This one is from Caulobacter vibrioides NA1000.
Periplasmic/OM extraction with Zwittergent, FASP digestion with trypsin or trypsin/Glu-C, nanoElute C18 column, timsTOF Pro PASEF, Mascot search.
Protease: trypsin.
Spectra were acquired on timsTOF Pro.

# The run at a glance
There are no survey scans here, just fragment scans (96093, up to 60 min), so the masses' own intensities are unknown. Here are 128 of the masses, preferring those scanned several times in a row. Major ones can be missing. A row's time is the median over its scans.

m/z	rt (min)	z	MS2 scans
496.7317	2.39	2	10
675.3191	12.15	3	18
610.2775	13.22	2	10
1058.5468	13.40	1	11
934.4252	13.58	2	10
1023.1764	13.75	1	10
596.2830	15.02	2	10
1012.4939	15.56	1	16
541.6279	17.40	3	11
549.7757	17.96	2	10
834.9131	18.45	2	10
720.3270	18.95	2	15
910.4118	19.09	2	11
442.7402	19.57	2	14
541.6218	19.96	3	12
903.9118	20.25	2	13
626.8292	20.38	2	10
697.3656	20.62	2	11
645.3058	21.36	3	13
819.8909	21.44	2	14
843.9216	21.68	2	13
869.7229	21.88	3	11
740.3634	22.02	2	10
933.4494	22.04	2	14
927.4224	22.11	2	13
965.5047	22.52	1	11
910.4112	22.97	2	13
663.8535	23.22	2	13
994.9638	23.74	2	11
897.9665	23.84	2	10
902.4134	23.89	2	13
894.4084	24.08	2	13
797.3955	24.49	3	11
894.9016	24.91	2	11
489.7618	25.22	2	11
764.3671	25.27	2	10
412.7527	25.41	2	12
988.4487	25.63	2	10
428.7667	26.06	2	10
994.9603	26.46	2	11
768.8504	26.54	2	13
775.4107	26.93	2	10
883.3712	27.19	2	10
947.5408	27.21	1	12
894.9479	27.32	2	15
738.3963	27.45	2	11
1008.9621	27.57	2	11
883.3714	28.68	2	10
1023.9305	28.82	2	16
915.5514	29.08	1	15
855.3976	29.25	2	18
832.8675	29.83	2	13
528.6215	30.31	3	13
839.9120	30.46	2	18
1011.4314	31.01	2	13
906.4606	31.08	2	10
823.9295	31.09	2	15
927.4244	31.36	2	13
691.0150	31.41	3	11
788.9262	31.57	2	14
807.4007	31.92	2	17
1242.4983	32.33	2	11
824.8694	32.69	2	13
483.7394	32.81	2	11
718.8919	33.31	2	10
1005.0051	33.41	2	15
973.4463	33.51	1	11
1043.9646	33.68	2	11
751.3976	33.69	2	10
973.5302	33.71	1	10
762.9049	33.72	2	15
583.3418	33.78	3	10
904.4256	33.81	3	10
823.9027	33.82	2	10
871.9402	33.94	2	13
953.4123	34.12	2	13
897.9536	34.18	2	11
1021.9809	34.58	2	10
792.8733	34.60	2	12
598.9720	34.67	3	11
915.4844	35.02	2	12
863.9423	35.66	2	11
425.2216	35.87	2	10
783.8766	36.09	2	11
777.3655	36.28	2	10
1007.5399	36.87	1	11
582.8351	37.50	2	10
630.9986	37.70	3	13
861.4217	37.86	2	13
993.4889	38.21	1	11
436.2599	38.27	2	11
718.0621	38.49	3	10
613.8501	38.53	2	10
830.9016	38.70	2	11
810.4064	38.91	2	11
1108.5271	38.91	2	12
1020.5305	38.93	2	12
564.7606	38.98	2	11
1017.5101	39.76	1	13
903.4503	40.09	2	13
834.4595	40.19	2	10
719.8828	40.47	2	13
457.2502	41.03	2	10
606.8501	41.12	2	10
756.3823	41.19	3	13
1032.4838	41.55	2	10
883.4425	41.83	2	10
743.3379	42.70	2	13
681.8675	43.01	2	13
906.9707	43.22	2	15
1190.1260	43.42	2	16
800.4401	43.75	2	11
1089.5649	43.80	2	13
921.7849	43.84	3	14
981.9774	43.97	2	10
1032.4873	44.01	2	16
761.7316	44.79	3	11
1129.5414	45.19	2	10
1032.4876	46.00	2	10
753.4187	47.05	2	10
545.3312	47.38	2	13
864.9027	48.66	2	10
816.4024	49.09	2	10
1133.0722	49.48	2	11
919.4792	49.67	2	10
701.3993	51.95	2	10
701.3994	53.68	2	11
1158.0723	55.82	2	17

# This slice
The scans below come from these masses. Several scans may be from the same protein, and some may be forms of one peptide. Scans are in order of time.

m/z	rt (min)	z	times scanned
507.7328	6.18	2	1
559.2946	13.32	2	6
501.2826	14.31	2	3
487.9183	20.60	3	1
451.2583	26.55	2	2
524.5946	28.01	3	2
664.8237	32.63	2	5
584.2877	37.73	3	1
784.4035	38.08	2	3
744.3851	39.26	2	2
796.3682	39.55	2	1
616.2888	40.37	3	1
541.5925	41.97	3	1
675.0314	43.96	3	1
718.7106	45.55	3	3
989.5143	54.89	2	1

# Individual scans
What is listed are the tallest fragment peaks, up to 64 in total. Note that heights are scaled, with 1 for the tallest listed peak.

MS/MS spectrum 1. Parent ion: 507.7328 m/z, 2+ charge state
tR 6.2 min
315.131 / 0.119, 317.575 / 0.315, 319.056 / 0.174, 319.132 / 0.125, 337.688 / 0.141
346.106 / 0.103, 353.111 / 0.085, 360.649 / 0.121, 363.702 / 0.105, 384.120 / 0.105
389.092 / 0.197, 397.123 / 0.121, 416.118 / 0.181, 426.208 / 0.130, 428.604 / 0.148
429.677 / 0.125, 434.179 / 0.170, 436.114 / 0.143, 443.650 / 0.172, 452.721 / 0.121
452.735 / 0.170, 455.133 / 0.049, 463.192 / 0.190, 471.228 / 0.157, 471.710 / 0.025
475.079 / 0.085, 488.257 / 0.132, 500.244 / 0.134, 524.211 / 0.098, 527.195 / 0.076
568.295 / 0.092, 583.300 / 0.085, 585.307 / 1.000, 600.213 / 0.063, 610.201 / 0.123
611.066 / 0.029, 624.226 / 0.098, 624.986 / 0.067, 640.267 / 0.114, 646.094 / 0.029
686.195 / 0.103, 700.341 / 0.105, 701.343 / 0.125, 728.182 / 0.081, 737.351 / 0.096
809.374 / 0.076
ID: EANDPNAQR (90%)
What each peak is:
315.131 / 0.119 <b3>, 317.575 / 0.315 <?>, 319.056 / 0.174 <?>, 319.132 / 0.125 <?>, 337.688 / 0.141 <?>
346.106 / 0.103 <?>, 353.111 / 0.085 <?>, 360.649 / 0.121 <?>, 363.702 / 0.105 <?>, 384.120 / 0.105 <?>
389.092 / 0.197 <?>, 397.123 / 0.121 <?>, 416.118 / 0.181 <?>, 426.208 / 0.130 <?>, 428.604 / 0.148 <?>
429.677 / 0.125 <?>, 434.179 / 0.170 <?>, 436.114 / 0.143 <?>, 443.650 / 0.172 <?>, 452.721 / 0.121 <?>
452.735 / 0.170 <?>, 455.133 / 0.049 <?>, 463.192 / 0.190 <?>, 471.228 / 0.157 <y4-NH3>, 471.710 / 0.025 <?>
475.079 / 0.085 <?>, 488.257 / 0.132 <y4>, 500.244 / 0.134 <?>, 524.211 / 0.098 <?>, 527.195 / 0.076 <?>
568.295 / 0.092 <y5-NH3>, 583.300 / 0.085 <?>, 585.307 / 1.000 <y5>, 600.213 / 0.063 <?>, 610.201 / 0.123 <?>
611.066 / 0.029 <?>, 624.226 / 0.098 <b6-NH3>, 624.986 / 0.067 <?>, 640.267 / 0.114 <?>, 646.094 / 0.029 <?>
686.195 / 0.103 <?>, 700.341 / 0.105 <y6>, 701.343 / 0.125 <?>, 728.182 / 0.081 <?>, 737.351 / 0.096 <?>
809.374 / 0.076 <?>

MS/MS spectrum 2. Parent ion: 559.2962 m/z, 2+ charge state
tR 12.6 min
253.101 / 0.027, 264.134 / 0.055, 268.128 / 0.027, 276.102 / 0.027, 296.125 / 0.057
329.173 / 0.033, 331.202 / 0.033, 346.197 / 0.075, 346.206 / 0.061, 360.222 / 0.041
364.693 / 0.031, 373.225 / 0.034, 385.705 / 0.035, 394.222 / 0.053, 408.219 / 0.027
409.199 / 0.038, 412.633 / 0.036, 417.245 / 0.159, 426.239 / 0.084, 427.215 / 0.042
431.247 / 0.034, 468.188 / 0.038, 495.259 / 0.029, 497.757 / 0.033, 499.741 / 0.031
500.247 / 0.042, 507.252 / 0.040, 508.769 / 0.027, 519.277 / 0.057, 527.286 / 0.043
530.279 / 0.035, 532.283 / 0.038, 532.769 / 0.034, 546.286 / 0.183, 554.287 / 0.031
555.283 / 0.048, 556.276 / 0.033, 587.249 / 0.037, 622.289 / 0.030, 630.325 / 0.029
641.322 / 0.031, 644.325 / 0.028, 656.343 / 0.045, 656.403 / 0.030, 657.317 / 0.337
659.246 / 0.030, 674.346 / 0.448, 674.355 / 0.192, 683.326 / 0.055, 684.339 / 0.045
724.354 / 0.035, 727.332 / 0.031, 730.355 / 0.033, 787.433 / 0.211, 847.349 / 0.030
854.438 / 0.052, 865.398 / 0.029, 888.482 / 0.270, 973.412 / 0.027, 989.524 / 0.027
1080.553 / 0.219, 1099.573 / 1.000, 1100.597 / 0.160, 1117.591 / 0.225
ID: unassigned

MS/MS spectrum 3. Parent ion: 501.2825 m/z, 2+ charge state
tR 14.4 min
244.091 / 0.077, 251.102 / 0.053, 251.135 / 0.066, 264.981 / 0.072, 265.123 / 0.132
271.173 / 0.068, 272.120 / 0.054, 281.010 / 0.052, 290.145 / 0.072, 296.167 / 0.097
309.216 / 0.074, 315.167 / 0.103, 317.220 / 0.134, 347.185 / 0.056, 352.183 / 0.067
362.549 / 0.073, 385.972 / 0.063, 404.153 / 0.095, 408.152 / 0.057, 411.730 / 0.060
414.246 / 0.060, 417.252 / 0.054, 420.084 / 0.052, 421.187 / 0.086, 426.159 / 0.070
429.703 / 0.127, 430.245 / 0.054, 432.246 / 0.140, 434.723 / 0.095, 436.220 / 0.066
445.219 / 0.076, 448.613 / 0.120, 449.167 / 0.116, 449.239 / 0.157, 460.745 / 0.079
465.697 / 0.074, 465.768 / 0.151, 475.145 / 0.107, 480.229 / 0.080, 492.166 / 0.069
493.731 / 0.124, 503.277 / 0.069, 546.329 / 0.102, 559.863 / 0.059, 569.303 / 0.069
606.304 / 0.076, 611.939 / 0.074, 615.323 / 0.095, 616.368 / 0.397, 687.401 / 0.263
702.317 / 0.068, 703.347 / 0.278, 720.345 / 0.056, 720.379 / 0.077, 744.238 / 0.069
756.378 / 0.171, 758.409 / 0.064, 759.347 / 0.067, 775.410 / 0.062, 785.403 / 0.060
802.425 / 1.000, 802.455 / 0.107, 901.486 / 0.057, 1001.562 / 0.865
ID: AKDAALDAVK (99%)
What each peak is:
244.091 / 0.077 <?>, 251.102 / 0.053 <?>, 251.135 / 0.066 <?>, 264.981 / 0.072 <?>, 265.123 / 0.132 <?>
271.173 / 0.068 <?>, 272.120 / 0.054 <?>, 281.010 / 0.052 <?>, 290.145 / 0.072 <?>, 296.167 / 0.097 <?>
309.216 / 0.074 <?>, 315.167 / 0.103 <b3>, 317.220 / 0.134 <y3>, 347.185 / 0.056 <?>, 352.183 / 0.067 <?>
362.549 / 0.073 <?>, 385.972 / 0.063 <?>, 404.153 / 0.095 <?>, 408.152 / 0.057 <?>, 411.730 / 0.060 <?>
414.246 / 0.060 <?>, 417.252 / 0.054 <?>, 420.084 / 0.052 <?>, 421.187 / 0.086 <?>, 426.159 / 0.070 <?>
429.703 / 0.127 <?>, 430.245 / 0.054 <?>, 432.246 / 0.140 <y4>, 434.723 / 0.095 <?>, 436.220 / 0.066 <?>
445.219 / 0.076 <?>, 448.613 / 0.120 <?>, 449.167 / 0.116 <?>, 449.239 / 0.157 <?>, 460.745 / 0.079 <?>
465.697 / 0.074 <?>, 465.768 / 0.151 <y9++>, 475.145 / 0.107 <?>, 480.229 / 0.080 <?>, 492.166 / 0.069 <?>
493.731 / 0.124 <?>, 503.277 / 0.069 <?>, 546.329 / 0.102 <?>, 559.863 / 0.059 <?>, 569.303 / 0.069 <?>
606.304 / 0.076 <?>, 611.939 / 0.074 <?>, 615.323 / 0.095 <?>, 616.368 / 0.397 <y6>, 687.401 / 0.263 <y7>
702.317 / 0.068 <?>, 703.347 / 0.278 <?>, 720.345 / 0.056 <?>, 720.379 / 0.077 <?>, 744.238 / 0.069 <?>
756.378 / 0.171 <b8>, 758.409 / 0.064 <?>, 759.347 / 0.067 <?>, 775.410 / 0.062 <?>, 785.403 / 0.060 <y8-NH3>
802.425 / 1.000 <y8>, 802.455 / 0.107 <?>, 901.486 / 0.057 <?>, 1001.562 / 0.865 <prec>

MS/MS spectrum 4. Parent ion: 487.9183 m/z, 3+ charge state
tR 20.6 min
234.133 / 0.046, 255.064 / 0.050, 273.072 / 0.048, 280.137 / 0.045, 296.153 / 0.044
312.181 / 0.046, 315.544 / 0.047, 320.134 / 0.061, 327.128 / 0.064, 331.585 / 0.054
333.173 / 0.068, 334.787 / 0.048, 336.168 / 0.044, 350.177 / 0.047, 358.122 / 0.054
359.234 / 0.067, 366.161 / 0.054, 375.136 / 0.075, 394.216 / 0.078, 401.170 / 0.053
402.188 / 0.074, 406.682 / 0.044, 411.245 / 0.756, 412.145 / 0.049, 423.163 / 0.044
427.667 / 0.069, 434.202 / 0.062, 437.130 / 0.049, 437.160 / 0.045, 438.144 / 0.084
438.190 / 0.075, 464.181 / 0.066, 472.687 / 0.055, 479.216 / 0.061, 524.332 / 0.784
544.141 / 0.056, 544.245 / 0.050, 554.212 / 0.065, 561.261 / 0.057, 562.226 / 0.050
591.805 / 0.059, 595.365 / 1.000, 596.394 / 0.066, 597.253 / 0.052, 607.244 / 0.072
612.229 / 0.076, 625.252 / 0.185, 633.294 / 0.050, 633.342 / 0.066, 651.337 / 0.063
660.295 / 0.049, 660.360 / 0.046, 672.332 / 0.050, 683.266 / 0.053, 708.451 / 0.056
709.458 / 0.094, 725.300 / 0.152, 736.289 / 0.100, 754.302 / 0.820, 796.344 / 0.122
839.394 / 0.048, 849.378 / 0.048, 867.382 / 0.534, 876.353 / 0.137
ID: AAHTDEELAIVHR (99%)
What each peak is:
234.133 / 0.046 <?>, 255.064 / 0.050 <?>, 273.072 / 0.048 <?>, 280.137 / 0.045 <b3>, 296.153 / 0.044 <?>
312.181 / 0.046 <y2>, 315.544 / 0.047 <?>, 320.134 / 0.061 <?>, 327.128 / 0.064 <?>, 331.585 / 0.054 <?>
333.173 / 0.068 <?>, 334.787 / 0.048 <?>, 336.168 / 0.044 <?>, 350.177 / 0.047 <?>, 358.122 / 0.054 <?>
359.234 / 0.067 <?>, 366.161 / 0.054 <?>, 375.136 / 0.075 <?>, 394.216 / 0.078 <y3-NH3>, 401.170 / 0.053 <?>
402.188 / 0.074 <?>, 406.682 / 0.044 <?>, 411.245 / 0.756 <y3>, 412.145 / 0.049 <?>, 423.163 / 0.044 <?>
427.667 / 0.069 <?>, 434.202 / 0.062 <b8++>, 437.130 / 0.049 <?>, 437.160 / 0.045 <?>, 438.144 / 0.084 <?>
438.190 / 0.075 <?>, 464.181 / 0.066 <?>, 472.687 / 0.055 <?>, 479.216 / 0.061 <?>, 524.332 / 0.784 <y4>
544.141 / 0.056 <?>, 544.245 / 0.050 <?>, 554.212 / 0.065 <?>, 561.261 / 0.057 <?>, 562.226 / 0.050 <?>
591.805 / 0.059 <y10++>, 595.365 / 1.000 <y5>, 596.394 / 0.066 <?>, 597.253 / 0.052 <?>, 607.244 / 0.072 <b6-H2O>
612.229 / 0.076 <?>, 625.252 / 0.185 <b6>, 633.294 / 0.050 <?>, 633.342 / 0.066 <?>, 651.337 / 0.063 <y11-H2O++>
660.295 / 0.049 <?>, 660.360 / 0.046 <?>, 672.332 / 0.050 <?>, 683.266 / 0.053 <?>, 708.451 / 0.056 <y6>
709.458 / 0.094 <?>, 725.300 / 0.152 <?>, 736.289 / 0.100 <b7-H2O>, 754.302 / 0.820 <b7>, 796.344 / 0.122 <?>
839.394 / 0.048 <?>, 849.378 / 0.048 <b8-H2O>, 867.382 / 0.534 <b8>, 876.353 / 0.137 <?>

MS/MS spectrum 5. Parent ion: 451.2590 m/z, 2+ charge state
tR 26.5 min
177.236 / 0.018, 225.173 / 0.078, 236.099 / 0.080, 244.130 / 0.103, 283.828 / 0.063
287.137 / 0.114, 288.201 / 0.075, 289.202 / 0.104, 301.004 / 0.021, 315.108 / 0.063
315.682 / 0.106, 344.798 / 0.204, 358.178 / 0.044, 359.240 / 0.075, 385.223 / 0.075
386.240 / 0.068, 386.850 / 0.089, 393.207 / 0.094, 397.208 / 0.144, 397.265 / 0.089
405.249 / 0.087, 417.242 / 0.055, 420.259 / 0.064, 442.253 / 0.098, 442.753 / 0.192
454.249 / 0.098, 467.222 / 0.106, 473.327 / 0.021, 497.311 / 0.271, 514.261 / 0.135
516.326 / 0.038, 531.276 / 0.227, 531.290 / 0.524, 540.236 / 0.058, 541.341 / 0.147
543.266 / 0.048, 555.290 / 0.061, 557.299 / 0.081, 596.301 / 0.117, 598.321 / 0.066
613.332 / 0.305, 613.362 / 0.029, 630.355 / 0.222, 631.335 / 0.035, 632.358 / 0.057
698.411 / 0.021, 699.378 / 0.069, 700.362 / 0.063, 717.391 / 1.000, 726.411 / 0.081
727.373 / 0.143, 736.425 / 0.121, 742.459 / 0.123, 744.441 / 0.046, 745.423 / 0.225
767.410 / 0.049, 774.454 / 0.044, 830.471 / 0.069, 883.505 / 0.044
ID: ALSVNLER (99%)
What each peak is:
177.236 / 0.018 <?>, 225.173 / 0.078 <?>, 236.099 / 0.080 <?>, 244.130 / 0.103 <?>, 283.828 / 0.063 <?>
287.137 / 0.114 <y2-NH3>, 288.201 / 0.075 <?>, 289.202 / 0.104 <?>, 301.004 / 0.021 <?>, 315.108 / 0.063 <?>
315.682 / 0.106 <y5++>, 344.798 / 0.204 <?>, 358.178 / 0.044 <?>, 359.240 / 0.075 <?>, 385.223 / 0.075 <?>
386.240 / 0.068 <?>, 386.850 / 0.089 <?>, 393.207 / 0.094 <?>, 397.208 / 0.144 <?>, 397.265 / 0.089 <?>
405.249 / 0.087 <?>, 417.242 / 0.055 <y3>, 420.259 / 0.064 <?>, 442.253 / 0.098 <prec-H2O++>, 442.753 / 0.192 <prec-NH3++>
454.249 / 0.098 <?>, 467.222 / 0.106 <?>, 473.327 / 0.021 <?>, 497.311 / 0.271 <?>, 514.261 / 0.135 <y4-NH3>
516.326 / 0.038 <?>, 531.276 / 0.227 <?>, 531.290 / 0.524 <y4>, 540.236 / 0.058 <?>, 541.341 / 0.147 <?>
543.266 / 0.048 <?>, 555.290 / 0.061 <?>, 557.299 / 0.081 <?>, 596.301 / 0.117 <?>, 598.321 / 0.066 <?>
613.332 / 0.305 <y5-NH3>, 613.362 / 0.029 <?>, 630.355 / 0.222 <y5>, 631.335 / 0.035 <?>, 632.358 / 0.057 <?>
698.411 / 0.021 <?>, 699.378 / 0.069 <y6-H2O>, 700.362 / 0.063 <y6-NH3>, 717.391 / 1.000 <y6>, 726.411 / 0.081 <?>
727.373 / 0.143 <?>, 736.425 / 0.121 <?>, 742.459 / 0.123 <?>, 744.441 / 0.046 <?>, 745.423 / 0.225 <?>
767.410 / 0.049 <?>, 774.454 / 0.044 <?>, 830.471 / 0.069 <y7>, 883.505 / 0.044 <?>

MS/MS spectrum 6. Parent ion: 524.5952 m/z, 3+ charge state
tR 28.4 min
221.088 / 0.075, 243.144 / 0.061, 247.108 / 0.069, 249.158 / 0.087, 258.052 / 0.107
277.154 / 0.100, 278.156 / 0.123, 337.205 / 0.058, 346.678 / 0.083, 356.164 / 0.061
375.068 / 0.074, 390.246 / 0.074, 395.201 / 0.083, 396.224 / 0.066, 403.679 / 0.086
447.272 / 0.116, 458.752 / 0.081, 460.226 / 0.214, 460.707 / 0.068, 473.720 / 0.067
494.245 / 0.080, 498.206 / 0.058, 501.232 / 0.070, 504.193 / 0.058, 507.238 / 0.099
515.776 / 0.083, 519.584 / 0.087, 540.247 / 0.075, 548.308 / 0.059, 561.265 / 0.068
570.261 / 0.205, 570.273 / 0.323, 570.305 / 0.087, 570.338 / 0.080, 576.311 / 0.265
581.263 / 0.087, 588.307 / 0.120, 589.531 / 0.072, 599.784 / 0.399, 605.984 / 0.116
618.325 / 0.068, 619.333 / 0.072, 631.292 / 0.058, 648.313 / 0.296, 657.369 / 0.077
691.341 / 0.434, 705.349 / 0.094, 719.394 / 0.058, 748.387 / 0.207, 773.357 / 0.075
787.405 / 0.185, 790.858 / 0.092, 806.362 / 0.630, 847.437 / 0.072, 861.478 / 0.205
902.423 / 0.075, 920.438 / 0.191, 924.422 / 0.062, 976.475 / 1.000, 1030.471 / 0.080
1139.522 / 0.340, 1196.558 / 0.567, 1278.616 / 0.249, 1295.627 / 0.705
ID: YLVGYGLDDEGKSR (99%)
What each peak is:
221.088 / 0.075 <?>, 243.144 / 0.061 <?>, 247.108 / 0.069 <?>, 249.158 / 0.087 <a2>, 258.052 / 0.107 <?>
277.154 / 0.100 <b2>, 278.156 / 0.123 <?>, 337.205 / 0.058 <?>, 346.678 / 0.083 <?>, 356.164 / 0.061 <?>
375.068 / 0.074 <?>, 390.246 / 0.074 <y3>, 395.201 / 0.083 <?>, 396.224 / 0.066 <?>, 403.679 / 0.086 <y7++>
447.272 / 0.116 <y4>, 458.752 / 0.081 <?>, 460.226 / 0.214 <y8++>, 460.707 / 0.068 <?>, 473.720 / 0.067 <?>
494.245 / 0.080 <?>, 498.206 / 0.058 <?>, 501.232 / 0.070 <?>, 504.193 / 0.058 <?>, 507.238 / 0.099 <?>
515.776 / 0.083 <?>, 519.584 / 0.087 <?>, 540.247 / 0.075 <?>, 548.308 / 0.059 <?>, 561.265 / 0.068 <y10-H2O++>
570.261 / 0.205 <?>, 570.273 / 0.323 <y10++>, 570.305 / 0.087 <?>, 570.338 / 0.080 <?>, 576.311 / 0.265 <y5>
581.263 / 0.087 <?>, 588.307 / 0.120 <?>, 589.531 / 0.072 <?>, 599.784 / 0.399 <?>, 605.984 / 0.116 <?>
618.325 / 0.068 <?>, 619.333 / 0.072 <?>, 631.292 / 0.058 <?>, 648.313 / 0.296 <y12++>, 657.369 / 0.077 <?>
691.341 / 0.434 <y6>, 705.349 / 0.094 <?>, 719.394 / 0.058 <?>, 748.387 / 0.207 <?>, 773.357 / 0.075 <?>
787.405 / 0.185 <?>, 790.858 / 0.092 <?>, 806.362 / 0.630 <y7>, 847.437 / 0.072 <?>, 861.478 / 0.205 <?>
902.423 / 0.075 <y8-NH3>, 920.438 / 0.191 <?>, 924.422 / 0.062 <?>, 976.475 / 1.000 <y9>, 1030.471 / 0.080 <?>
1139.522 / 0.340 <y10>, 1196.558 / 0.567 <y11>, 1278.616 / 0.249 <y12-NH3>, 1295.627 / 0.705 <y12>

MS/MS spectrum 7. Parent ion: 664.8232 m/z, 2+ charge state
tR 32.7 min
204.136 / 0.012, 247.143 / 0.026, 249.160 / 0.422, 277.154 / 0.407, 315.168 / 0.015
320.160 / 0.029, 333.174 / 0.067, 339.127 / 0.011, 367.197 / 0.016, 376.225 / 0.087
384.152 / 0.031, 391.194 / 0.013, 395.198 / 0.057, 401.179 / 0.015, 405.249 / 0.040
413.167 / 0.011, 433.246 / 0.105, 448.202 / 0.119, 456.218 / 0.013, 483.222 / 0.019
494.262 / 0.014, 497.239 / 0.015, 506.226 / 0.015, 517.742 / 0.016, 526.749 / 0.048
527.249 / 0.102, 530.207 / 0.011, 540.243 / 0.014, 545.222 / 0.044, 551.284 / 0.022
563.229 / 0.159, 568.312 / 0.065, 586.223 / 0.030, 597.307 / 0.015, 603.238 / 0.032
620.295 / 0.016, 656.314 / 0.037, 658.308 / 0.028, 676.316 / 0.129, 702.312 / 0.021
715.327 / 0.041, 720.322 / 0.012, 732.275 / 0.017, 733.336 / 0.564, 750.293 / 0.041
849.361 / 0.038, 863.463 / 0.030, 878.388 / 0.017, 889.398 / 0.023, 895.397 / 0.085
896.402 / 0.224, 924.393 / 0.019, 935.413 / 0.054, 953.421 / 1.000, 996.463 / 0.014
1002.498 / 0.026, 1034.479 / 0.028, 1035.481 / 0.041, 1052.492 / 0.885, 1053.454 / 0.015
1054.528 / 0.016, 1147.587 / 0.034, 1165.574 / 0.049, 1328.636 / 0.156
Against scan 6, the neutral mass is about 243.13 Da lighter. Shared peaks include that scan's b2. Moved by the same mass: that scan's y4 to 204.136 (y2 here), y5 to 333.174 (y3 here), y6 to 448.202 (y4 here), y7 to 563.229 (y5 here), y9 to 733.336 (y7 here).
ID: YLVGYGLDDEGK (99%)
What each peak is:
204.136 / 0.012 <y2>, 247.143 / 0.026 <?>, 249.160 / 0.422 <a2>, 277.154 / 0.407 <b2>, 315.168 / 0.015 <y3-H2O>
320.160 / 0.029 <VGY internal>, 333.174 / 0.067 <y3>, 339.127 / 0.011 <?>, 367.197 / 0.016 <?>, 376.225 / 0.087 <b3>
384.152 / 0.031 <?>, 391.194 / 0.013 <?>, 395.198 / 0.057 <?>, 401.179 / 0.015 <?>, 405.249 / 0.040 <a4>
413.167 / 0.011 <?>, 433.246 / 0.105 <b4>, 448.202 / 0.119 <y4>, 456.218 / 0.013 <?>, 483.222 / 0.019 <?>
494.262 / 0.014 <?>, 497.239 / 0.015 <?>, 506.226 / 0.015 <?>, 517.742 / 0.016 <y10-H2O++>, 526.749 / 0.048 <y10++>
527.249 / 0.102 <?>, 530.207 / 0.011 <?>, 540.243 / 0.014 <?>, 545.222 / 0.044 <y5-H2O>, 551.284 / 0.022 <?>
563.229 / 0.159 <y5>, 568.312 / 0.065 <?>, 586.223 / 0.030 <?>, 597.307 / 0.015 <?>, 603.238 / 0.032 <?>
620.295 / 0.016 <?>, 656.314 / 0.037 <prec-NH3++>, 658.308 / 0.028 <y6-H2O>, 676.316 / 0.129 <y6>, 702.312 / 0.021 <?>
715.327 / 0.041 <y7-H2O>, 720.322 / 0.012 <?>, 732.275 / 0.017 <?>, 733.336 / 0.564 <y7>, 750.293 / 0.041 <?>
849.361 / 0.038 <?>, 863.463 / 0.030 <?>, 878.388 / 0.017 <y8-H2O>, 889.398 / 0.023 <?>, 895.397 / 0.085 <?>
896.402 / 0.224 <y8>, 924.393 / 0.019 <?>, 935.413 / 0.054 <y9-H2O>, 953.421 / 1.000 <y9>, 996.463 / 0.014 <b9>
1002.498 / 0.026 <?>, 1034.479 / 0.028 <y10-H2O>, 1035.481 / 0.041 <?>, 1052.492 / 0.885 <y10>, 1053.454 / 0.015 <?>
1054.528 / 0.016 <?>, 1147.587 / 0.034 <?>, 1165.574 / 0.049 <y11>, 1328.636 / 0.156 <prec>

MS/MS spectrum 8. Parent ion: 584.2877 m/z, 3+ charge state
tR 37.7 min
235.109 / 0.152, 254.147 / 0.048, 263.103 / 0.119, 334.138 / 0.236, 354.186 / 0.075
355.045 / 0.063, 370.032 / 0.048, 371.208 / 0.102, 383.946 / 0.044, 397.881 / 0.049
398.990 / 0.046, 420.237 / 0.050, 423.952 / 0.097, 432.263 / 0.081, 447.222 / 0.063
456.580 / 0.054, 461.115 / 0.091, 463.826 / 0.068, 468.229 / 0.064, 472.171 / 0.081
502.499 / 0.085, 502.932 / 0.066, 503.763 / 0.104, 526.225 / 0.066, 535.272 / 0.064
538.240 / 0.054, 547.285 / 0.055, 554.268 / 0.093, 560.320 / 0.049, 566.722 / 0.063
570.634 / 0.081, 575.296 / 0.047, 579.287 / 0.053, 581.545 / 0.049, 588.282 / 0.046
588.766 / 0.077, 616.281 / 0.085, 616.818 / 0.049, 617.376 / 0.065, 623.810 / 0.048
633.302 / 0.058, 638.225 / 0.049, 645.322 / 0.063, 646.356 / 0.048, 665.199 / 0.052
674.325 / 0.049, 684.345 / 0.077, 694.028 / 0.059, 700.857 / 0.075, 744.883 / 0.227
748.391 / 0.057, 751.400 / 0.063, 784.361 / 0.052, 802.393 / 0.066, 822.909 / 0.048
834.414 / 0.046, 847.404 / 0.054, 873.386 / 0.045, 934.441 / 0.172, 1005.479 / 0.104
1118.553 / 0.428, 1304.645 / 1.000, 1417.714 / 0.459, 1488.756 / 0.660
ID: FDALWLASYHDERK (99%)
What each peak is:
235.109 / 0.152 <a2>, 254.147 / 0.048 <?>, 263.103 / 0.119 <b2>, 334.138 / 0.236 <b3>, 354.186 / 0.075 <?>
355.045 / 0.063 <?>, 370.032 / 0.048 <?>, 371.208 / 0.102 <ALW internal>, 383.946 / 0.044 <?>, 397.881 / 0.049 <?>
398.990 / 0.046 <?>, 420.237 / 0.050 <?>, 423.952 / 0.097 <?>, 432.263 / 0.081 <y3>, 447.222 / 0.063 <b4>
456.580 / 0.054 <?>, 461.115 / 0.091 <?>, 463.826 / 0.068 <?>, 468.229 / 0.064 <?>, 472.171 / 0.081 <?>
502.499 / 0.085 <?>, 502.932 / 0.066 <?>, 503.763 / 0.104 <?>, 526.225 / 0.066 <?>, 535.272 / 0.064 <?>
538.240 / 0.054 <HDER internal>, 547.285 / 0.055 <y4>, 554.268 / 0.093 <?>, 560.320 / 0.049 <?>, 566.722 / 0.063 <?>
570.634 / 0.081 <?>, 575.296 / 0.047 <?>, 579.287 / 0.053 <?>, 581.545 / 0.049 <?>, 588.282 / 0.046 <?>
588.766 / 0.077 <?>, 616.281 / 0.085 <?>, 616.818 / 0.049 <?>, 617.376 / 0.065 <?>, 623.810 / 0.048 <?>
633.302 / 0.058 <b5>, 638.225 / 0.049 <?>, 645.322 / 0.063 <?>, 646.356 / 0.048 <?>, 665.199 / 0.052 <?>
674.325 / 0.049 <?>, 684.345 / 0.077 <y5>, 694.028 / 0.059 <?>, 700.857 / 0.075 <y11-NH3++>, 744.883 / 0.227 <y12++>
748.391 / 0.057 <?>, 751.400 / 0.063 <?>, 784.361 / 0.052 <?>, 802.393 / 0.066 <y13++>, 822.909 / 0.048 <?>
834.414 / 0.046 <?>, 847.404 / 0.054 <y6>, 873.386 / 0.045 <?>, 934.441 / 0.172 <y7>, 1005.479 / 0.104 <y8>
1118.553 / 0.428 <y9>, 1304.645 / 1.000 <y10>, 1417.714 / 0.459 <y11>, 1488.756 / 0.660 <y12>

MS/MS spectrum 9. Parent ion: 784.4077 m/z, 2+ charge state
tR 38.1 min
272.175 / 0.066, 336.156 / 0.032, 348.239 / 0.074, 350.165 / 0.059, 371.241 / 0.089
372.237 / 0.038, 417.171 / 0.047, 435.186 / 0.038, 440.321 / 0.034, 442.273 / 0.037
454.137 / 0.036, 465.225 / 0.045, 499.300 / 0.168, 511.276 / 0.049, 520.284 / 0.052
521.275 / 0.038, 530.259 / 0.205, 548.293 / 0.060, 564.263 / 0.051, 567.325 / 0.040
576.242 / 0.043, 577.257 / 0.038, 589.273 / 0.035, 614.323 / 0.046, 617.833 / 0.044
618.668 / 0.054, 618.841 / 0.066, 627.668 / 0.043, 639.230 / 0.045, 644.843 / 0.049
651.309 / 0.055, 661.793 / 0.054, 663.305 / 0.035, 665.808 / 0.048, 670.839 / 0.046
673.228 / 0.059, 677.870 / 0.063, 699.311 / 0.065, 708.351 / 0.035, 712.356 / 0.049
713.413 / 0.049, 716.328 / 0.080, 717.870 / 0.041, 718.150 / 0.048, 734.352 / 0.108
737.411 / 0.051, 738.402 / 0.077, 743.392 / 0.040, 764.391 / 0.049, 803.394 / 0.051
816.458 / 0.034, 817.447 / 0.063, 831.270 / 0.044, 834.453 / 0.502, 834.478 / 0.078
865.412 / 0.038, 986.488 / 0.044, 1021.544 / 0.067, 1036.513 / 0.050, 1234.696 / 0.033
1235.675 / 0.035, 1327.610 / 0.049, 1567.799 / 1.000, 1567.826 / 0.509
ID: GFETLWPTHGAPVR (99%)
What each peak is:
272.175 / 0.066 <?>, 336.156 / 0.032 <?>, 348.239 / 0.074 <?>, 350.165 / 0.059 <?>, 371.241 / 0.089 <y3>
372.237 / 0.038 <?>, 417.171 / 0.047 <b4-H2O>, 435.186 / 0.038 <b4>, 440.321 / 0.034 <?>, 442.273 / 0.037 <y4>
454.137 / 0.036 <?>, 465.225 / 0.045 <?>, 499.300 / 0.168 <y5>, 511.276 / 0.049 <?>, 520.284 / 0.052 <?>
521.275 / 0.038 <?>, 530.259 / 0.205 <b5-H2O>, 548.293 / 0.060 <?>, 564.263 / 0.051 <?>, 567.325 / 0.040 <y10++>
576.242 / 0.043 <?>, 577.257 / 0.038 <?>, 589.273 / 0.035 <?>, 614.323 / 0.046 <?>, 617.833 / 0.044 <y11++>
618.668 / 0.054 <?>, 618.841 / 0.066 <?>, 627.668 / 0.043 <?>, 639.230 / 0.045 <?>, 644.843 / 0.049 <?>
651.309 / 0.055 <?>, 661.793 / 0.054 <?>, 663.305 / 0.035 <?>, 665.808 / 0.048 <?>, 670.839 / 0.046 <?>
673.228 / 0.059 <?>, 677.870 / 0.063 <?>, 699.311 / 0.065 <?>, 708.351 / 0.035 <?>, 712.356 / 0.049 <?>
713.413 / 0.049 <?>, 716.328 / 0.080 <b6-H2O>, 717.870 / 0.041 <?>, 718.150 / 0.048 <?>, 734.352 / 0.108 <b6>
737.411 / 0.051 <y7>, 738.402 / 0.077 <?>, 743.392 / 0.040 <?>, 764.391 / 0.049 <?>, 803.394 / 0.051 <?>
816.458 / 0.034 <y8-H2O>, 817.447 / 0.063 <y8-NH3>, 831.270 / 0.044 <?>, 834.453 / 0.502 <y8>, 834.478 / 0.078 <?>
865.412 / 0.038 <?>, 986.488 / 0.044 <?>, 1021.544 / 0.067 <?>, 1036.513 / 0.050 <?>, 1234.696 / 0.033 <?>
1235.675 / 0.035 <?>, 1327.610 / 0.049 <?>, 1567.799 / 1.000 <prec>, 1567.826 / 0.509 <?>

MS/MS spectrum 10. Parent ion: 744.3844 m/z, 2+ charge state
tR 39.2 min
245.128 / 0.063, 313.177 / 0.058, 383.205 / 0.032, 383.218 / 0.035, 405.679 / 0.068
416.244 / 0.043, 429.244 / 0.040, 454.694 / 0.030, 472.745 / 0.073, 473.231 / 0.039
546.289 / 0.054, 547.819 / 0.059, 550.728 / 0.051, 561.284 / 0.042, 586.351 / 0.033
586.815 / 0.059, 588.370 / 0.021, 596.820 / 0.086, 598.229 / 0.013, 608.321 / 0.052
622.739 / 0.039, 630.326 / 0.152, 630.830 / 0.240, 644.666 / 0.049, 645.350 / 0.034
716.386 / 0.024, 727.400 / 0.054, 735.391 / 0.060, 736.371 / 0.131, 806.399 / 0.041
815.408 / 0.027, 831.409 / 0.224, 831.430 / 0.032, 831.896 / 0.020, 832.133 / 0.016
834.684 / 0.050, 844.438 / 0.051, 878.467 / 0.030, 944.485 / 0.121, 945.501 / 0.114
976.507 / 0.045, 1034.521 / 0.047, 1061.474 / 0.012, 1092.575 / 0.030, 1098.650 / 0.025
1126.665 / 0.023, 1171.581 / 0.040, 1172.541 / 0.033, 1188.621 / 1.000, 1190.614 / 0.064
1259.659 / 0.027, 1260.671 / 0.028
ID: EVAPFIDAYVAHR (99%)
What each peak is:
245.128 / 0.063 <PF internal>, 313.177 / 0.058 <?>, 383.205 / 0.032 <?>, 383.218 / 0.035 <y3>, 405.679 / 0.068 <?>
416.244 / 0.043 <?>, 429.244 / 0.040 <?>, 454.694 / 0.030 <?>, 472.745 / 0.073 <y8++>, 473.231 / 0.039 <?>
546.289 / 0.054 <y9++>, 547.819 / 0.059 <?>, 550.728 / 0.051 <?>, 561.284 / 0.042 <?>, 586.351 / 0.033 <?>
586.815 / 0.059 <?>, 588.370 / 0.021 <?>, 596.820 / 0.086 <?>, 598.229 / 0.013 <?>, 608.321 / 0.052 <?>
622.739 / 0.039 <?>, 630.326 / 0.152 <y11++>, 630.830 / 0.240 <?>, 644.666 / 0.049 <?>, 645.350 / 0.034 <y5>
716.386 / 0.024 <y6>, 727.400 / 0.054 <?>, 735.391 / 0.060 <prec-H2O++>, 736.371 / 0.131 <?>, 806.399 / 0.041 <?>
815.408 / 0.027 <?>, 831.409 / 0.224 <y7>, 831.430 / 0.032 <?>, 831.896 / 0.020 <?>, 832.133 / 0.016 <?>
834.684 / 0.050 <?>, 844.438 / 0.051 <?>, 878.467 / 0.030 <?>, 944.485 / 0.121 <y8>, 945.501 / 0.114 <?>
976.507 / 0.045 <?>, 1034.521 / 0.047 <?>, 1061.474 / 0.012 <?>, 1092.575 / 0.030 <?>, 1098.650 / 0.025 <?>
1126.665 / 0.023 <?>, 1171.581 / 0.040 <y10-NH3>, 1172.541 / 0.033 <?>, 1188.621 / 1.000 <y10>, 1190.614 / 0.064 <?>
1259.659 / 0.027 <y11>, 1260.671 / 0.028 <y11 M+1>

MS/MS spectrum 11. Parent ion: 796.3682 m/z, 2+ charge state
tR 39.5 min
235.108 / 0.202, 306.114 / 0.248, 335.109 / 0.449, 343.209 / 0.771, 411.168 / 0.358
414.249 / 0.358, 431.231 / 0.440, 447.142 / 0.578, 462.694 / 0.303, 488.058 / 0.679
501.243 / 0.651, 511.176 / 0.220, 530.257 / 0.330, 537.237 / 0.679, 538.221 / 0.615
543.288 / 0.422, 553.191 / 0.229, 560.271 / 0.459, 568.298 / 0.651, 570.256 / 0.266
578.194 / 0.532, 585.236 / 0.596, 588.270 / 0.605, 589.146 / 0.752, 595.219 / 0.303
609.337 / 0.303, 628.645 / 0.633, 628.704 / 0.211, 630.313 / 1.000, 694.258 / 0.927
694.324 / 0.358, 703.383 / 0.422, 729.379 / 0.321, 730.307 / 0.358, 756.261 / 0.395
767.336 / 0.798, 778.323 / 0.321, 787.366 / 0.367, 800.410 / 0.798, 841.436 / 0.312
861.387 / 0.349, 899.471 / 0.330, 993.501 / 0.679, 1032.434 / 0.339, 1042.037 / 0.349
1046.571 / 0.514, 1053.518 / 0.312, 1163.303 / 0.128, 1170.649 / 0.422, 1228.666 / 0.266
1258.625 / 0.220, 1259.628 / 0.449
ID: GM[+15.9949]EPDFVAWEAPAR (99%)
What each peak is:
235.108 / 0.202 <?>, 306.114 / 0.248 <a3>, 335.109 / 0.449 <?>, 343.209 / 0.771 <y3>, 411.168 / 0.358 <?>
414.249 / 0.358 <y4>, 431.231 / 0.440 <?>, 447.142 / 0.578 <?>, 462.694 / 0.303 <?>, 488.058 / 0.679 <?>
501.243 / 0.651 <?>, 511.176 / 0.220 <?>, 530.257 / 0.330 <?>, 537.237 / 0.679 <?>, 538.221 / 0.615 <?>
543.288 / 0.422 <y5>, 553.191 / 0.229 <?>, 560.271 / 0.459 <?>, 568.298 / 0.651 <?>, 570.256 / 0.266 <?>
578.194 / 0.532 <?>, 585.236 / 0.596 <?>, 588.270 / 0.605 <?>, 589.146 / 0.752 <?>, 595.219 / 0.303 <?>
609.337 / 0.303 <?>, 628.645 / 0.633 <?>, 628.704 / 0.211 <?>, 630.313 / 1.000 <?>, 694.258 / 0.927 <?>
694.324 / 0.358 <y12++>, 703.383 / 0.422 <?>, 729.379 / 0.321 <y6>, 730.307 / 0.358 <?>, 756.261 / 0.395 <?>
767.336 / 0.798 <?>, 778.323 / 0.321 <?>, 787.366 / 0.367 <prec-H2O++>, 800.410 / 0.798 <y7>, 841.436 / 0.312 <?>
861.387 / 0.349 <?>, 899.471 / 0.330 <y8>, 993.501 / 0.679 <?>, 1032.434 / 0.339 <?>, 1042.037 / 0.349 <?>
1046.571 / 0.514 <?>, 1053.518 / 0.312 <?>, 1163.303 / 0.128 <?>, 1170.649 / 0.422 <?>, 1228.666 / 0.266 <?>
1258.625 / 0.220 <y11>, 1259.628 / 0.449 <?>

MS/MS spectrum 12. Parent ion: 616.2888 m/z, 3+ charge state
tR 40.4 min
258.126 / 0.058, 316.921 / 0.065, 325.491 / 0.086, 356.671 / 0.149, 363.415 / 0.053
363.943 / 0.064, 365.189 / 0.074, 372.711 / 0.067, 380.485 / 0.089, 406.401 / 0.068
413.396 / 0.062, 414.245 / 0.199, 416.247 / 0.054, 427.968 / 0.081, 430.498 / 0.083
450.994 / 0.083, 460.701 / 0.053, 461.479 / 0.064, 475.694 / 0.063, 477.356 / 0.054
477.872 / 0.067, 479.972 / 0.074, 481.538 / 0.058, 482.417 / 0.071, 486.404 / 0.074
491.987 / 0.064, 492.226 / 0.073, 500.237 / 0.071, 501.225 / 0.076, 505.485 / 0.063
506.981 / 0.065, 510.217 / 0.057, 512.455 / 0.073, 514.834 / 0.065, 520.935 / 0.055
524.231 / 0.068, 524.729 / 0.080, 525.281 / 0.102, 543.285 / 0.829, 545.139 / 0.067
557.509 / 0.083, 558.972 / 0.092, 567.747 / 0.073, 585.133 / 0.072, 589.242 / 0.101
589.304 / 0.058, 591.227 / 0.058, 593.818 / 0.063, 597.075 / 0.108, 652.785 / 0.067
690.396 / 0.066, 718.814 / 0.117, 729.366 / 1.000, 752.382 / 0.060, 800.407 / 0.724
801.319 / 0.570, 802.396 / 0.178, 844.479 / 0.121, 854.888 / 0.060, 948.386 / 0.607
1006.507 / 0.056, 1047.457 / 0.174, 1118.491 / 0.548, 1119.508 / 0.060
Compared with scan 11, the neutral mass is about 255.12 Da heavier. Shared peaks include scan 11's y4, y5, y6 and y7.
ID: DRGMEPDFVAWEAPAR (90%)
What each peak is:
258.126 / 0.058 <?>, 316.921 / 0.065 <?>, 325.491 / 0.086 <?>, 356.671 / 0.149 <y6-NH3++>, 363.415 / 0.053 <?>
363.943 / 0.064 <?>, 365.189 / 0.074 <y6++>, 372.711 / 0.067 <?>, 380.485 / 0.089 <?>, 406.401 / 0.068 <?>
413.396 / 0.062 <?>, 414.245 / 0.199 <y4>, 416.247 / 0.054 <?>, 427.968 / 0.081 <?>, 430.498 / 0.083 <?>
450.994 / 0.083 <?>, 460.701 / 0.053 <?>, 461.479 / 0.064 <?>, 475.694 / 0.063 <?>, 477.356 / 0.054 <?>
477.872 / 0.067 <?>, 479.972 / 0.074 <?>, 481.538 / 0.058 <?>, 482.417 / 0.071 <?>, 486.404 / 0.074 <?>
491.987 / 0.064 <?>, 492.226 / 0.073 <?>, 500.237 / 0.071 <?>, 501.225 / 0.076 <?>, 505.485 / 0.063 <?>
506.981 / 0.065 <?>, 510.217 / 0.057 <?>, 512.455 / 0.073 <?>, 514.834 / 0.065 <?>, 520.935 / 0.055 <?>
524.231 / 0.068 <b9++>, 524.729 / 0.080 <b9++ M+1>, 525.281 / 0.102 <y5-H2O>, 543.285 / 0.829 <y5>, 545.139 / 0.067 <?>
557.509 / 0.083 <?>, 558.972 / 0.092 <?>, 567.747 / 0.073 <?>, 585.133 / 0.072 <?>, 589.242 / 0.101 <b5>
589.304 / 0.058 <?>, 591.227 / 0.058 <?>, 593.818 / 0.063 <?>, 597.075 / 0.108 <?>, 652.785 / 0.067 <b11++>
690.396 / 0.066 <?>, 718.814 / 0.117 <?>, 729.366 / 1.000 <y6>, 752.382 / 0.060 <?>, 800.407 / 0.724 <y7>
801.319 / 0.570 <b7>, 802.396 / 0.178 <?>, 844.479 / 0.121 <?>, 854.888 / 0.060 <?>, 948.386 / 0.607 <b8>
1006.507 / 0.056 <?>, 1047.457 / 0.174 <b9>, 1118.491 / 0.548 <b10>, 1119.508 / 0.060 <?>

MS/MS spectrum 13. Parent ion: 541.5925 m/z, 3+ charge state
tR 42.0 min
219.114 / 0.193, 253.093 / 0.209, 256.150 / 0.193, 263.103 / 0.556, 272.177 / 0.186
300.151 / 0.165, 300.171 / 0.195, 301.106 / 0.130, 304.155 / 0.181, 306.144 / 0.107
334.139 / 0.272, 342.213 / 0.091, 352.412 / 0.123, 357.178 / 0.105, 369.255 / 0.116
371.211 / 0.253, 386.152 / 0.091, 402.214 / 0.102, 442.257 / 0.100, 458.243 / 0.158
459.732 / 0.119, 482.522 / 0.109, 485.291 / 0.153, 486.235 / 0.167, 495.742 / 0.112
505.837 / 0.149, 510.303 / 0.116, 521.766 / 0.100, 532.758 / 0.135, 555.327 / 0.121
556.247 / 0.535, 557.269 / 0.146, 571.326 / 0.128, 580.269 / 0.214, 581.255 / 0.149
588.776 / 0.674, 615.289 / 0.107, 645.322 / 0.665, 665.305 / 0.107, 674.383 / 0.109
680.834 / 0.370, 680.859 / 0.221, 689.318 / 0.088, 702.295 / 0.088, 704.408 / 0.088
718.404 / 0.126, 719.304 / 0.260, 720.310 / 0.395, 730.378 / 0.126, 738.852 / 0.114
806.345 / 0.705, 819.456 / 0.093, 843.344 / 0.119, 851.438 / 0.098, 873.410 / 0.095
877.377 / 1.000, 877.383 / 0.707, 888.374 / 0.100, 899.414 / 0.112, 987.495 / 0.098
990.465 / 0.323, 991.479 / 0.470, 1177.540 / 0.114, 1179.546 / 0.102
Against scan 8, this peptide measures about 128.09 Da lighter. Shared peaks include scan 8's b2 and b3. Shifted by that mass: scan 8's y5 to 556.247 (y4 here), y6 to 719.304 (y5 here), y7 to 806.345 (y6 here), y8 to 877.383 (y7 here), y9 to 990.465 (y8 here).
ID: FDALWLASYHDER (99%)
What each peak is:
219.114 / 0.193 <?>, 253.093 / 0.209 <HD internal>, 256.150 / 0.193 <?>, 263.103 / 0.556 <b2>, 272.177 / 0.186 <LW-CO internal>
300.151 / 0.165 <?>, 300.171 / 0.195 <LW internal>, 301.106 / 0.130 <?>, 304.155 / 0.181 <y2>, 306.144 / 0.107 <a3>
334.139 / 0.272 <b3>, 342.213 / 0.091 <?>, 352.412 / 0.123 <?>, 357.178 / 0.105 <?>, 369.255 / 0.116 <?>
371.211 / 0.253 <ALW internal>, 386.152 / 0.091 <?>, 402.214 / 0.102 <?>, 442.257 / 0.100 <?>, 458.243 / 0.158 <WLAS internal>
459.732 / 0.119 <?>, 482.522 / 0.109 <?>, 485.291 / 0.153 <?>, 486.235 / 0.167 <DALW internal>, 495.742 / 0.112 <y8++>
505.837 / 0.149 <?>, 510.303 / 0.116 <?>, 521.766 / 0.100 <?>, 532.758 / 0.135 <?>, 555.327 / 0.121 <?>
556.247 / 0.535 <y4>, 557.269 / 0.146 <?>, 571.326 / 0.128 <?>, 580.269 / 0.214 <y9-NH3++>, 581.255 / 0.149 <?>
588.776 / 0.674 <y9++>, 615.289 / 0.107 <b5-H2O>, 645.322 / 0.665 <y10++>, 665.305 / 0.107 <?>, 674.383 / 0.109 <?>
680.834 / 0.370 <y11++>, 680.859 / 0.221 <?>, 689.318 / 0.088 <?>, 702.295 / 0.088 <y5-NH3>, 704.408 / 0.088 <?>
718.404 / 0.126 <?>, 719.304 / 0.260 <y5>, 720.310 / 0.395 <?>, 730.378 / 0.126 <?>, 738.852 / 0.114 <?>
806.345 / 0.705 <y6>, 819.456 / 0.093 <?>, 843.344 / 0.119 <?>, 851.438 / 0.098 <?>, 873.410 / 0.095 <?>
877.377 / 1.000 <?>, 877.383 / 0.707 <y7>, 888.374 / 0.100 <?>, 899.414 / 0.112 <?>, 987.495 / 0.098 <?>
990.465 / 0.323 <y8>, 991.479 / 0.470 <?>, 1177.540 / 0.114 <?>, 1179.546 / 0.102 <?>

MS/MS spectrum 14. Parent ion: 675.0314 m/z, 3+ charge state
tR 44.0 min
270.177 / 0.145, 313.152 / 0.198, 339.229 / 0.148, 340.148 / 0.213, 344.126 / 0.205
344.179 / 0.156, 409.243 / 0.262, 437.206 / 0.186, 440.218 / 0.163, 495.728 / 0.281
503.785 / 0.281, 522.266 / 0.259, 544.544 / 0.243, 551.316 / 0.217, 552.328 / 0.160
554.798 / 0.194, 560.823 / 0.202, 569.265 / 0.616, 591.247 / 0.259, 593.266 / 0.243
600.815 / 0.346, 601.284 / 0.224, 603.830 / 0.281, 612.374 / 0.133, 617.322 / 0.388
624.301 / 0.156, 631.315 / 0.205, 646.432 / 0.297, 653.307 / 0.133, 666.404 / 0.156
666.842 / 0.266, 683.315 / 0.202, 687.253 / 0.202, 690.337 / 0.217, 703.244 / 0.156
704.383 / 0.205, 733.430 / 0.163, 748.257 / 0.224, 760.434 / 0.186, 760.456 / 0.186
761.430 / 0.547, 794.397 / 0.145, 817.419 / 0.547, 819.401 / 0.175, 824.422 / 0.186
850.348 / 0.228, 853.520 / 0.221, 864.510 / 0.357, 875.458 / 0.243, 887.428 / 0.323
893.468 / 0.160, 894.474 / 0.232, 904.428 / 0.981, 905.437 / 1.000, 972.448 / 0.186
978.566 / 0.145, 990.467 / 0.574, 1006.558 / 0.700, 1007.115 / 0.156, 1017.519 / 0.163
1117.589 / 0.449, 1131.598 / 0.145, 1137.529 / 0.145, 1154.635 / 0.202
ID: NDLPKPEVLISEAEIAER (90%)
What each peak is:
270.177 / 0.145 <?>, 313.152 / 0.198 <?>, 339.229 / 0.148 <?>, 340.148 / 0.213 <?>, 344.126 / 0.205 <?>
344.179 / 0.156 <?>, 409.243 / 0.262 <?>, 437.206 / 0.186 <?>, 440.218 / 0.163 <b4>, 495.728 / 0.281 <?>
503.785 / 0.281 <b9++>, 522.266 / 0.259 <?>, 544.544 / 0.243 <?>, 551.316 / 0.217 <b10-H2O++>, 552.328 / 0.160 <?>
554.798 / 0.194 <?>, 560.823 / 0.202 <?>, 569.265 / 0.616 <?>, 591.247 / 0.259 <?>, 593.266 / 0.243 <?>
600.815 / 0.346 <?>, 601.284 / 0.224 <?>, 603.830 / 0.281 <b11++>, 612.374 / 0.133 <?>, 617.322 / 0.388 <y5>
624.301 / 0.156 <?>, 631.315 / 0.205 <?>, 646.432 / 0.297 <?>, 653.307 / 0.133 <?>, 666.404 / 0.156 <?>
666.842 / 0.266 <?>, 683.315 / 0.202 <?>, 687.253 / 0.202 <?>, 690.337 / 0.217 <?>, 703.244 / 0.156 <?>
704.383 / 0.205 <?>, 733.430 / 0.163 <?>, 748.257 / 0.224 <?>, 760.434 / 0.186 <?>, 760.456 / 0.186 <?>
761.430 / 0.547 <?>, 794.397 / 0.145 <b7>, 817.419 / 0.547 <y7>, 819.401 / 0.175 <?>, 824.422 / 0.186 <?>
850.348 / 0.228 <?>, 853.520 / 0.221 <?>, 864.510 / 0.357 <?>, 875.458 / 0.243 <b8-H2O>, 887.428 / 0.323 <y8-NH3>
893.468 / 0.160 <b8>, 894.474 / 0.232 <?>, 904.428 / 0.981 <y8>, 905.437 / 1.000 <y8 M+1>, 972.448 / 0.186 <?>
978.566 / 0.145 <?>, 990.467 / 0.574 <?>, 1006.558 / 0.700 <b9>, 1007.115 / 0.156 <?>, 1017.519 / 0.163 <y9>
1117.589 / 0.449 <?>, 1131.598 / 0.145 <?>, 1137.529 / 0.145 <?>, 1154.635 / 0.202 <?>

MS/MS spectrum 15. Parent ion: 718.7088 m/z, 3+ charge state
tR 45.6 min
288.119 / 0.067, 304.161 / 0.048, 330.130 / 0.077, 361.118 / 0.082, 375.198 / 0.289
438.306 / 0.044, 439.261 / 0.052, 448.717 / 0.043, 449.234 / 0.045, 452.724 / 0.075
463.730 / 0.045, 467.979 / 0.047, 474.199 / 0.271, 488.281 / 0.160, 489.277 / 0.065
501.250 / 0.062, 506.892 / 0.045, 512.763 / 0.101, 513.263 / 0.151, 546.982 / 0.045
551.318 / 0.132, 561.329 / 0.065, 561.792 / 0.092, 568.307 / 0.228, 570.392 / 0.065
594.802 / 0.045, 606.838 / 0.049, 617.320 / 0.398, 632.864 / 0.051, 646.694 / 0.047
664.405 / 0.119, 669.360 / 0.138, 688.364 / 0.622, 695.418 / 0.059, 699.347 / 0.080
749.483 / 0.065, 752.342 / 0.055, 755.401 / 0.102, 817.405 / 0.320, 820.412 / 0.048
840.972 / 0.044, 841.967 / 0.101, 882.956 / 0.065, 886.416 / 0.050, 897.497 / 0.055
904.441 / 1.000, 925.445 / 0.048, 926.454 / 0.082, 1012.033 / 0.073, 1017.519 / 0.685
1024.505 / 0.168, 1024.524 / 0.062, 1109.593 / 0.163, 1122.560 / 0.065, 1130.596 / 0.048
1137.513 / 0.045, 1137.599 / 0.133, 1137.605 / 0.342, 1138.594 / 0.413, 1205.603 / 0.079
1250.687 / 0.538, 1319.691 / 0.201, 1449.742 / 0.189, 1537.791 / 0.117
Relative to scan 14, the neutral mass is about 131.03 Da heavier. The peaks in common include scan 14's y5, y7, y8 and y9. Shifted by that mass, divided by the ion's charge: that scan's b7 to 925.445 (b8 here), b8 to 1024.505 (b9 here), b9 to 1137.599 (b10 here), b11++ to 669.360 (b12++ here).
ID: MNDLPKPEVLISEAEIAER (99%)
What each peak is:
288.119 / 0.067 <SEA internal>, 304.161 / 0.048 <y2>, 330.130 / 0.077 <EAE internal>, 361.118 / 0.082 <b3>, 375.198 / 0.289 <y3>
438.306 / 0.044 <?>, 439.261 / 0.052 <?>, 448.717 / 0.043 <?>, 449.234 / 0.045 <?>, 452.724 / 0.075 <y8++>
463.730 / 0.045 <?>, 467.979 / 0.047 <?>, 474.199 / 0.271 <b4>, 488.281 / 0.160 <y4>, 489.277 / 0.065 <?>
501.250 / 0.062 <?>, 506.892 / 0.045 <?>, 512.763 / 0.101 <b9++>, 513.263 / 0.151 <?>, 546.982 / 0.045 <?>
551.318 / 0.132 <PKPEV internal>, 561.329 / 0.065 <?>, 561.792 / 0.092 <?>, 568.307 / 0.228 <?>, 570.392 / 0.065 <?>
594.802 / 0.045 <?>, 606.838 / 0.049 <y11-NH3++>, 617.320 / 0.398 <y5>, 632.864 / 0.051 <?>, 646.694 / 0.047 <?>
664.405 / 0.119 <PKPEVL internal>, 669.360 / 0.138 <b12++>, 688.364 / 0.622 <y6>, 695.418 / 0.059 <?>, 699.347 / 0.080 <b6>
749.483 / 0.065 <?>, 752.342 / 0.055 <?>, 755.401 / 0.102 <?>, 817.405 / 0.320 <y7>, 820.412 / 0.048 <?>
840.972 / 0.044 <y15++>, 841.967 / 0.101 <?>, 882.956 / 0.065 <?>, 886.416 / 0.050 <y8-H2O>, 897.497 / 0.055 <y16++>
904.441 / 1.000 <y8>, 925.445 / 0.048 <b8>, 926.454 / 0.082 <?>, 1012.033 / 0.073 <y18++>, 1017.519 / 0.685 <y9>
1024.505 / 0.168 <b9>, 1024.524 / 0.062 <?>, 1109.593 / 0.163 <?>, 1122.560 / 0.065 <?>, 1130.596 / 0.048 <y10>
1137.513 / 0.045 <?>, 1137.599 / 0.133 <b10>, 1137.605 / 0.342 <?>, 1138.594 / 0.413 <?>, 1205.603 / 0.079 <?>
1250.687 / 0.538 <b11>, 1319.691 / 0.201 <b12-H2O>, 1449.742 / 0.189 <b13-NH3>, 1537.791 / 0.117 <b14>

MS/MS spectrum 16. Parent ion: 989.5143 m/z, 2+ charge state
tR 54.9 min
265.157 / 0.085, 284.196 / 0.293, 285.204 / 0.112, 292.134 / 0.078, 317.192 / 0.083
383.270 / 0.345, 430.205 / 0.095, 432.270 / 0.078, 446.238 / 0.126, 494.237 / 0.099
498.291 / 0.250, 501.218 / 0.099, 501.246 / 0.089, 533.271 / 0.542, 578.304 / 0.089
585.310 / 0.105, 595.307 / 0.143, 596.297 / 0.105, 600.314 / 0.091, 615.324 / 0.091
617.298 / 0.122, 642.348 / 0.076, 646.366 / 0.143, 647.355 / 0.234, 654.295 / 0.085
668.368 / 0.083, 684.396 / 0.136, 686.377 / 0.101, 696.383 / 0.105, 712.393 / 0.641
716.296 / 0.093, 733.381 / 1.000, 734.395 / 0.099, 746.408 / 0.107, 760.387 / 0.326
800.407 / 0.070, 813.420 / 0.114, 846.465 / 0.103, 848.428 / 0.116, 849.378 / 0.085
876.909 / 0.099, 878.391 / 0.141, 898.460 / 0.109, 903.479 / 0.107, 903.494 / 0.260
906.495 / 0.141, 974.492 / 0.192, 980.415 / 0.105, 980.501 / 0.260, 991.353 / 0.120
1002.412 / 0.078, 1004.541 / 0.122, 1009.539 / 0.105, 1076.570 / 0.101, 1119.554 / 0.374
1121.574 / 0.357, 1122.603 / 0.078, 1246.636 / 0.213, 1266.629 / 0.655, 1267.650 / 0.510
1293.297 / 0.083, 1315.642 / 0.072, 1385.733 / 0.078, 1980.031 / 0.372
ID: ALVVDDVFDTGLSLSEAAR (99%)
What each peak is:
265.157 / 0.085 <?>, 284.196 / 0.293 <b3>, 285.204 / 0.112 <?>, 292.134 / 0.078 <?>, 317.192 / 0.083 <y3>
383.270 / 0.345 <b4>, 430.205 / 0.095 <?>, 432.270 / 0.078 <?>, 446.238 / 0.126 <y4>, 494.237 / 0.099 <?>
498.291 / 0.250 <b5>, 501.218 / 0.099 <?>, 501.246 / 0.089 <?>, 533.271 / 0.542 <y5>, 578.304 / 0.089 <?>
585.310 / 0.105 <?>, 595.307 / 0.143 <b6-H2O>, 596.297 / 0.105 <?>, 600.314 / 0.091 <?>, 615.324 / 0.091 <?>
617.298 / 0.122 <?>, 642.348 / 0.076 <?>, 646.366 / 0.143 <?>, 647.355 / 0.234 <?>, 654.295 / 0.085 <?>
668.368 / 0.083 <?>, 684.396 / 0.136 <a7>, 686.377 / 0.101 <?>, 696.383 / 0.105 <?>, 712.393 / 0.641 <b7>
716.296 / 0.093 <?>, 733.381 / 1.000 <y7>, 734.395 / 0.099 <?>, 746.408 / 0.107 <?>, 760.387 / 0.326 <?>
800.407 / 0.070 <?>, 813.420 / 0.114 <?>, 846.465 / 0.103 <y8>, 848.428 / 0.116 <?>, 849.378 / 0.085 <?>
876.909 / 0.099 <?>, 878.391 / 0.141 <?>, 898.460 / 0.109 <?>, 903.479 / 0.107 <?>, 903.494 / 0.260 <y9>
906.495 / 0.141 <?>, 974.492 / 0.192 <b9>, 980.415 / 0.105 <?>, 980.501 / 0.260 <prec-H2O++>, 991.353 / 0.120 <?>
1002.412 / 0.078 <?>, 1004.541 / 0.122 <y10>, 1009.539 / 0.105 <?>, 1076.570 / 0.101 <?>, 1119.554 / 0.374 <y11>
1121.574 / 0.357 <?>, 1122.603 / 0.078 <?>, 1246.636 / 0.213 <?>, 1266.629 / 0.655 <y12>, 1267.650 / 0.510 <?>
1293.297 / 0.083 <?>, 1315.642 / 0.072 <?>, 1385.733 / 0.078 <?>, 1980.031 / 0.372 <?>

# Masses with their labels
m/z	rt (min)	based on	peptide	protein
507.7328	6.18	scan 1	EANDPNAQR	Tetratricopeptide repeat protein (A0A0H3C4J4)
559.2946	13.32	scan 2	unassigned	-
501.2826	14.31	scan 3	AKDAALDAVK	DUF883 domain-containing protein (A0A0H3CDR1)
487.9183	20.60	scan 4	AAHTDEELAIVHR	Tetratricopeptide repeat protein (A0A0H3C4J4)
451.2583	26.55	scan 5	ALSVNLER	Tetratricopeptide repeat protein (A0A0H3C4J4)
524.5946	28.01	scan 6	YLVGYGLDDEGKSR	Hypoxanthine-guanine phosphoribosyltransferase (A0A0H3CA25)
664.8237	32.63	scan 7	YLVGYGLDDEGK	Hypoxanthine-guanine phosphoribosyltransferase (A0A0H3CA25)
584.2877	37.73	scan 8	FDALWLASYHDERK	Hypoxanthine-guanine phosphoribosyltransferase (A0A0H3CA25)
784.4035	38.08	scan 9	GFETLWPTHGAPVR	Hydroxyacylglutathione hydrolase (A0A0H3C530)
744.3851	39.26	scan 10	EVAPFIDAYVAHR	Hydroxyacylglutathione hydrolase (A0A0H3C530)
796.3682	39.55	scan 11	GM[+15.9949]EPDFVAWEAPAR	Hypoxanthine-guanine phosphoribosyltransferase (A0A0H3CA25)
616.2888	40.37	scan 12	DRGMEPDFVAWEAPAR	Hypoxanthine-guanine phosphoribosyltransferase (A0A0H3CA25)
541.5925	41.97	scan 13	FDALWLASYHDER	Hypoxanthine-guanine phosphoribosyltransferase (A0A0H3CA25)
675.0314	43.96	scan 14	NDLPKPEVLISEAEIAER	Hypoxanthine-guanine phosphoribosyltransferase (A0A0H3CA25)
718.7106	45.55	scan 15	MNDLPKPEVLISEAEIAER	Hypoxanthine-guanine phosphoribosyltransferase (A0A0H3CA25)
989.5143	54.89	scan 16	ALVVDDVFDTGLSLSEAAR	Hypoxanthine-guanine phosphoribosyltransferase (A0A0H3CA25)

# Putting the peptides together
- Scans 1, 4 and 5: 3 peptides of Tetratricopeptide repeat protein (CCNA_00415, A0A0H3C4J4). These scans cover residues 159-171 and 251-267 of its 323 residues.
- Scans 6, 7, 8, 11, 12, 13, 14, 15 and 16: 9 peptides of Hypoxanthine-guanine phosphoribosyltransferase (CCNA_02297, A0A0H3CA25). These scans cover residues 18-36, 81-94, 114-132 and 155-184 of its 193 residues.
- Scans 9 and 10: 2 peptides of Hydroxyacylglutathione hydrolase (CCNA_00971, A0A0H3C530). These scans cover residues 202-228 of its 297 residues.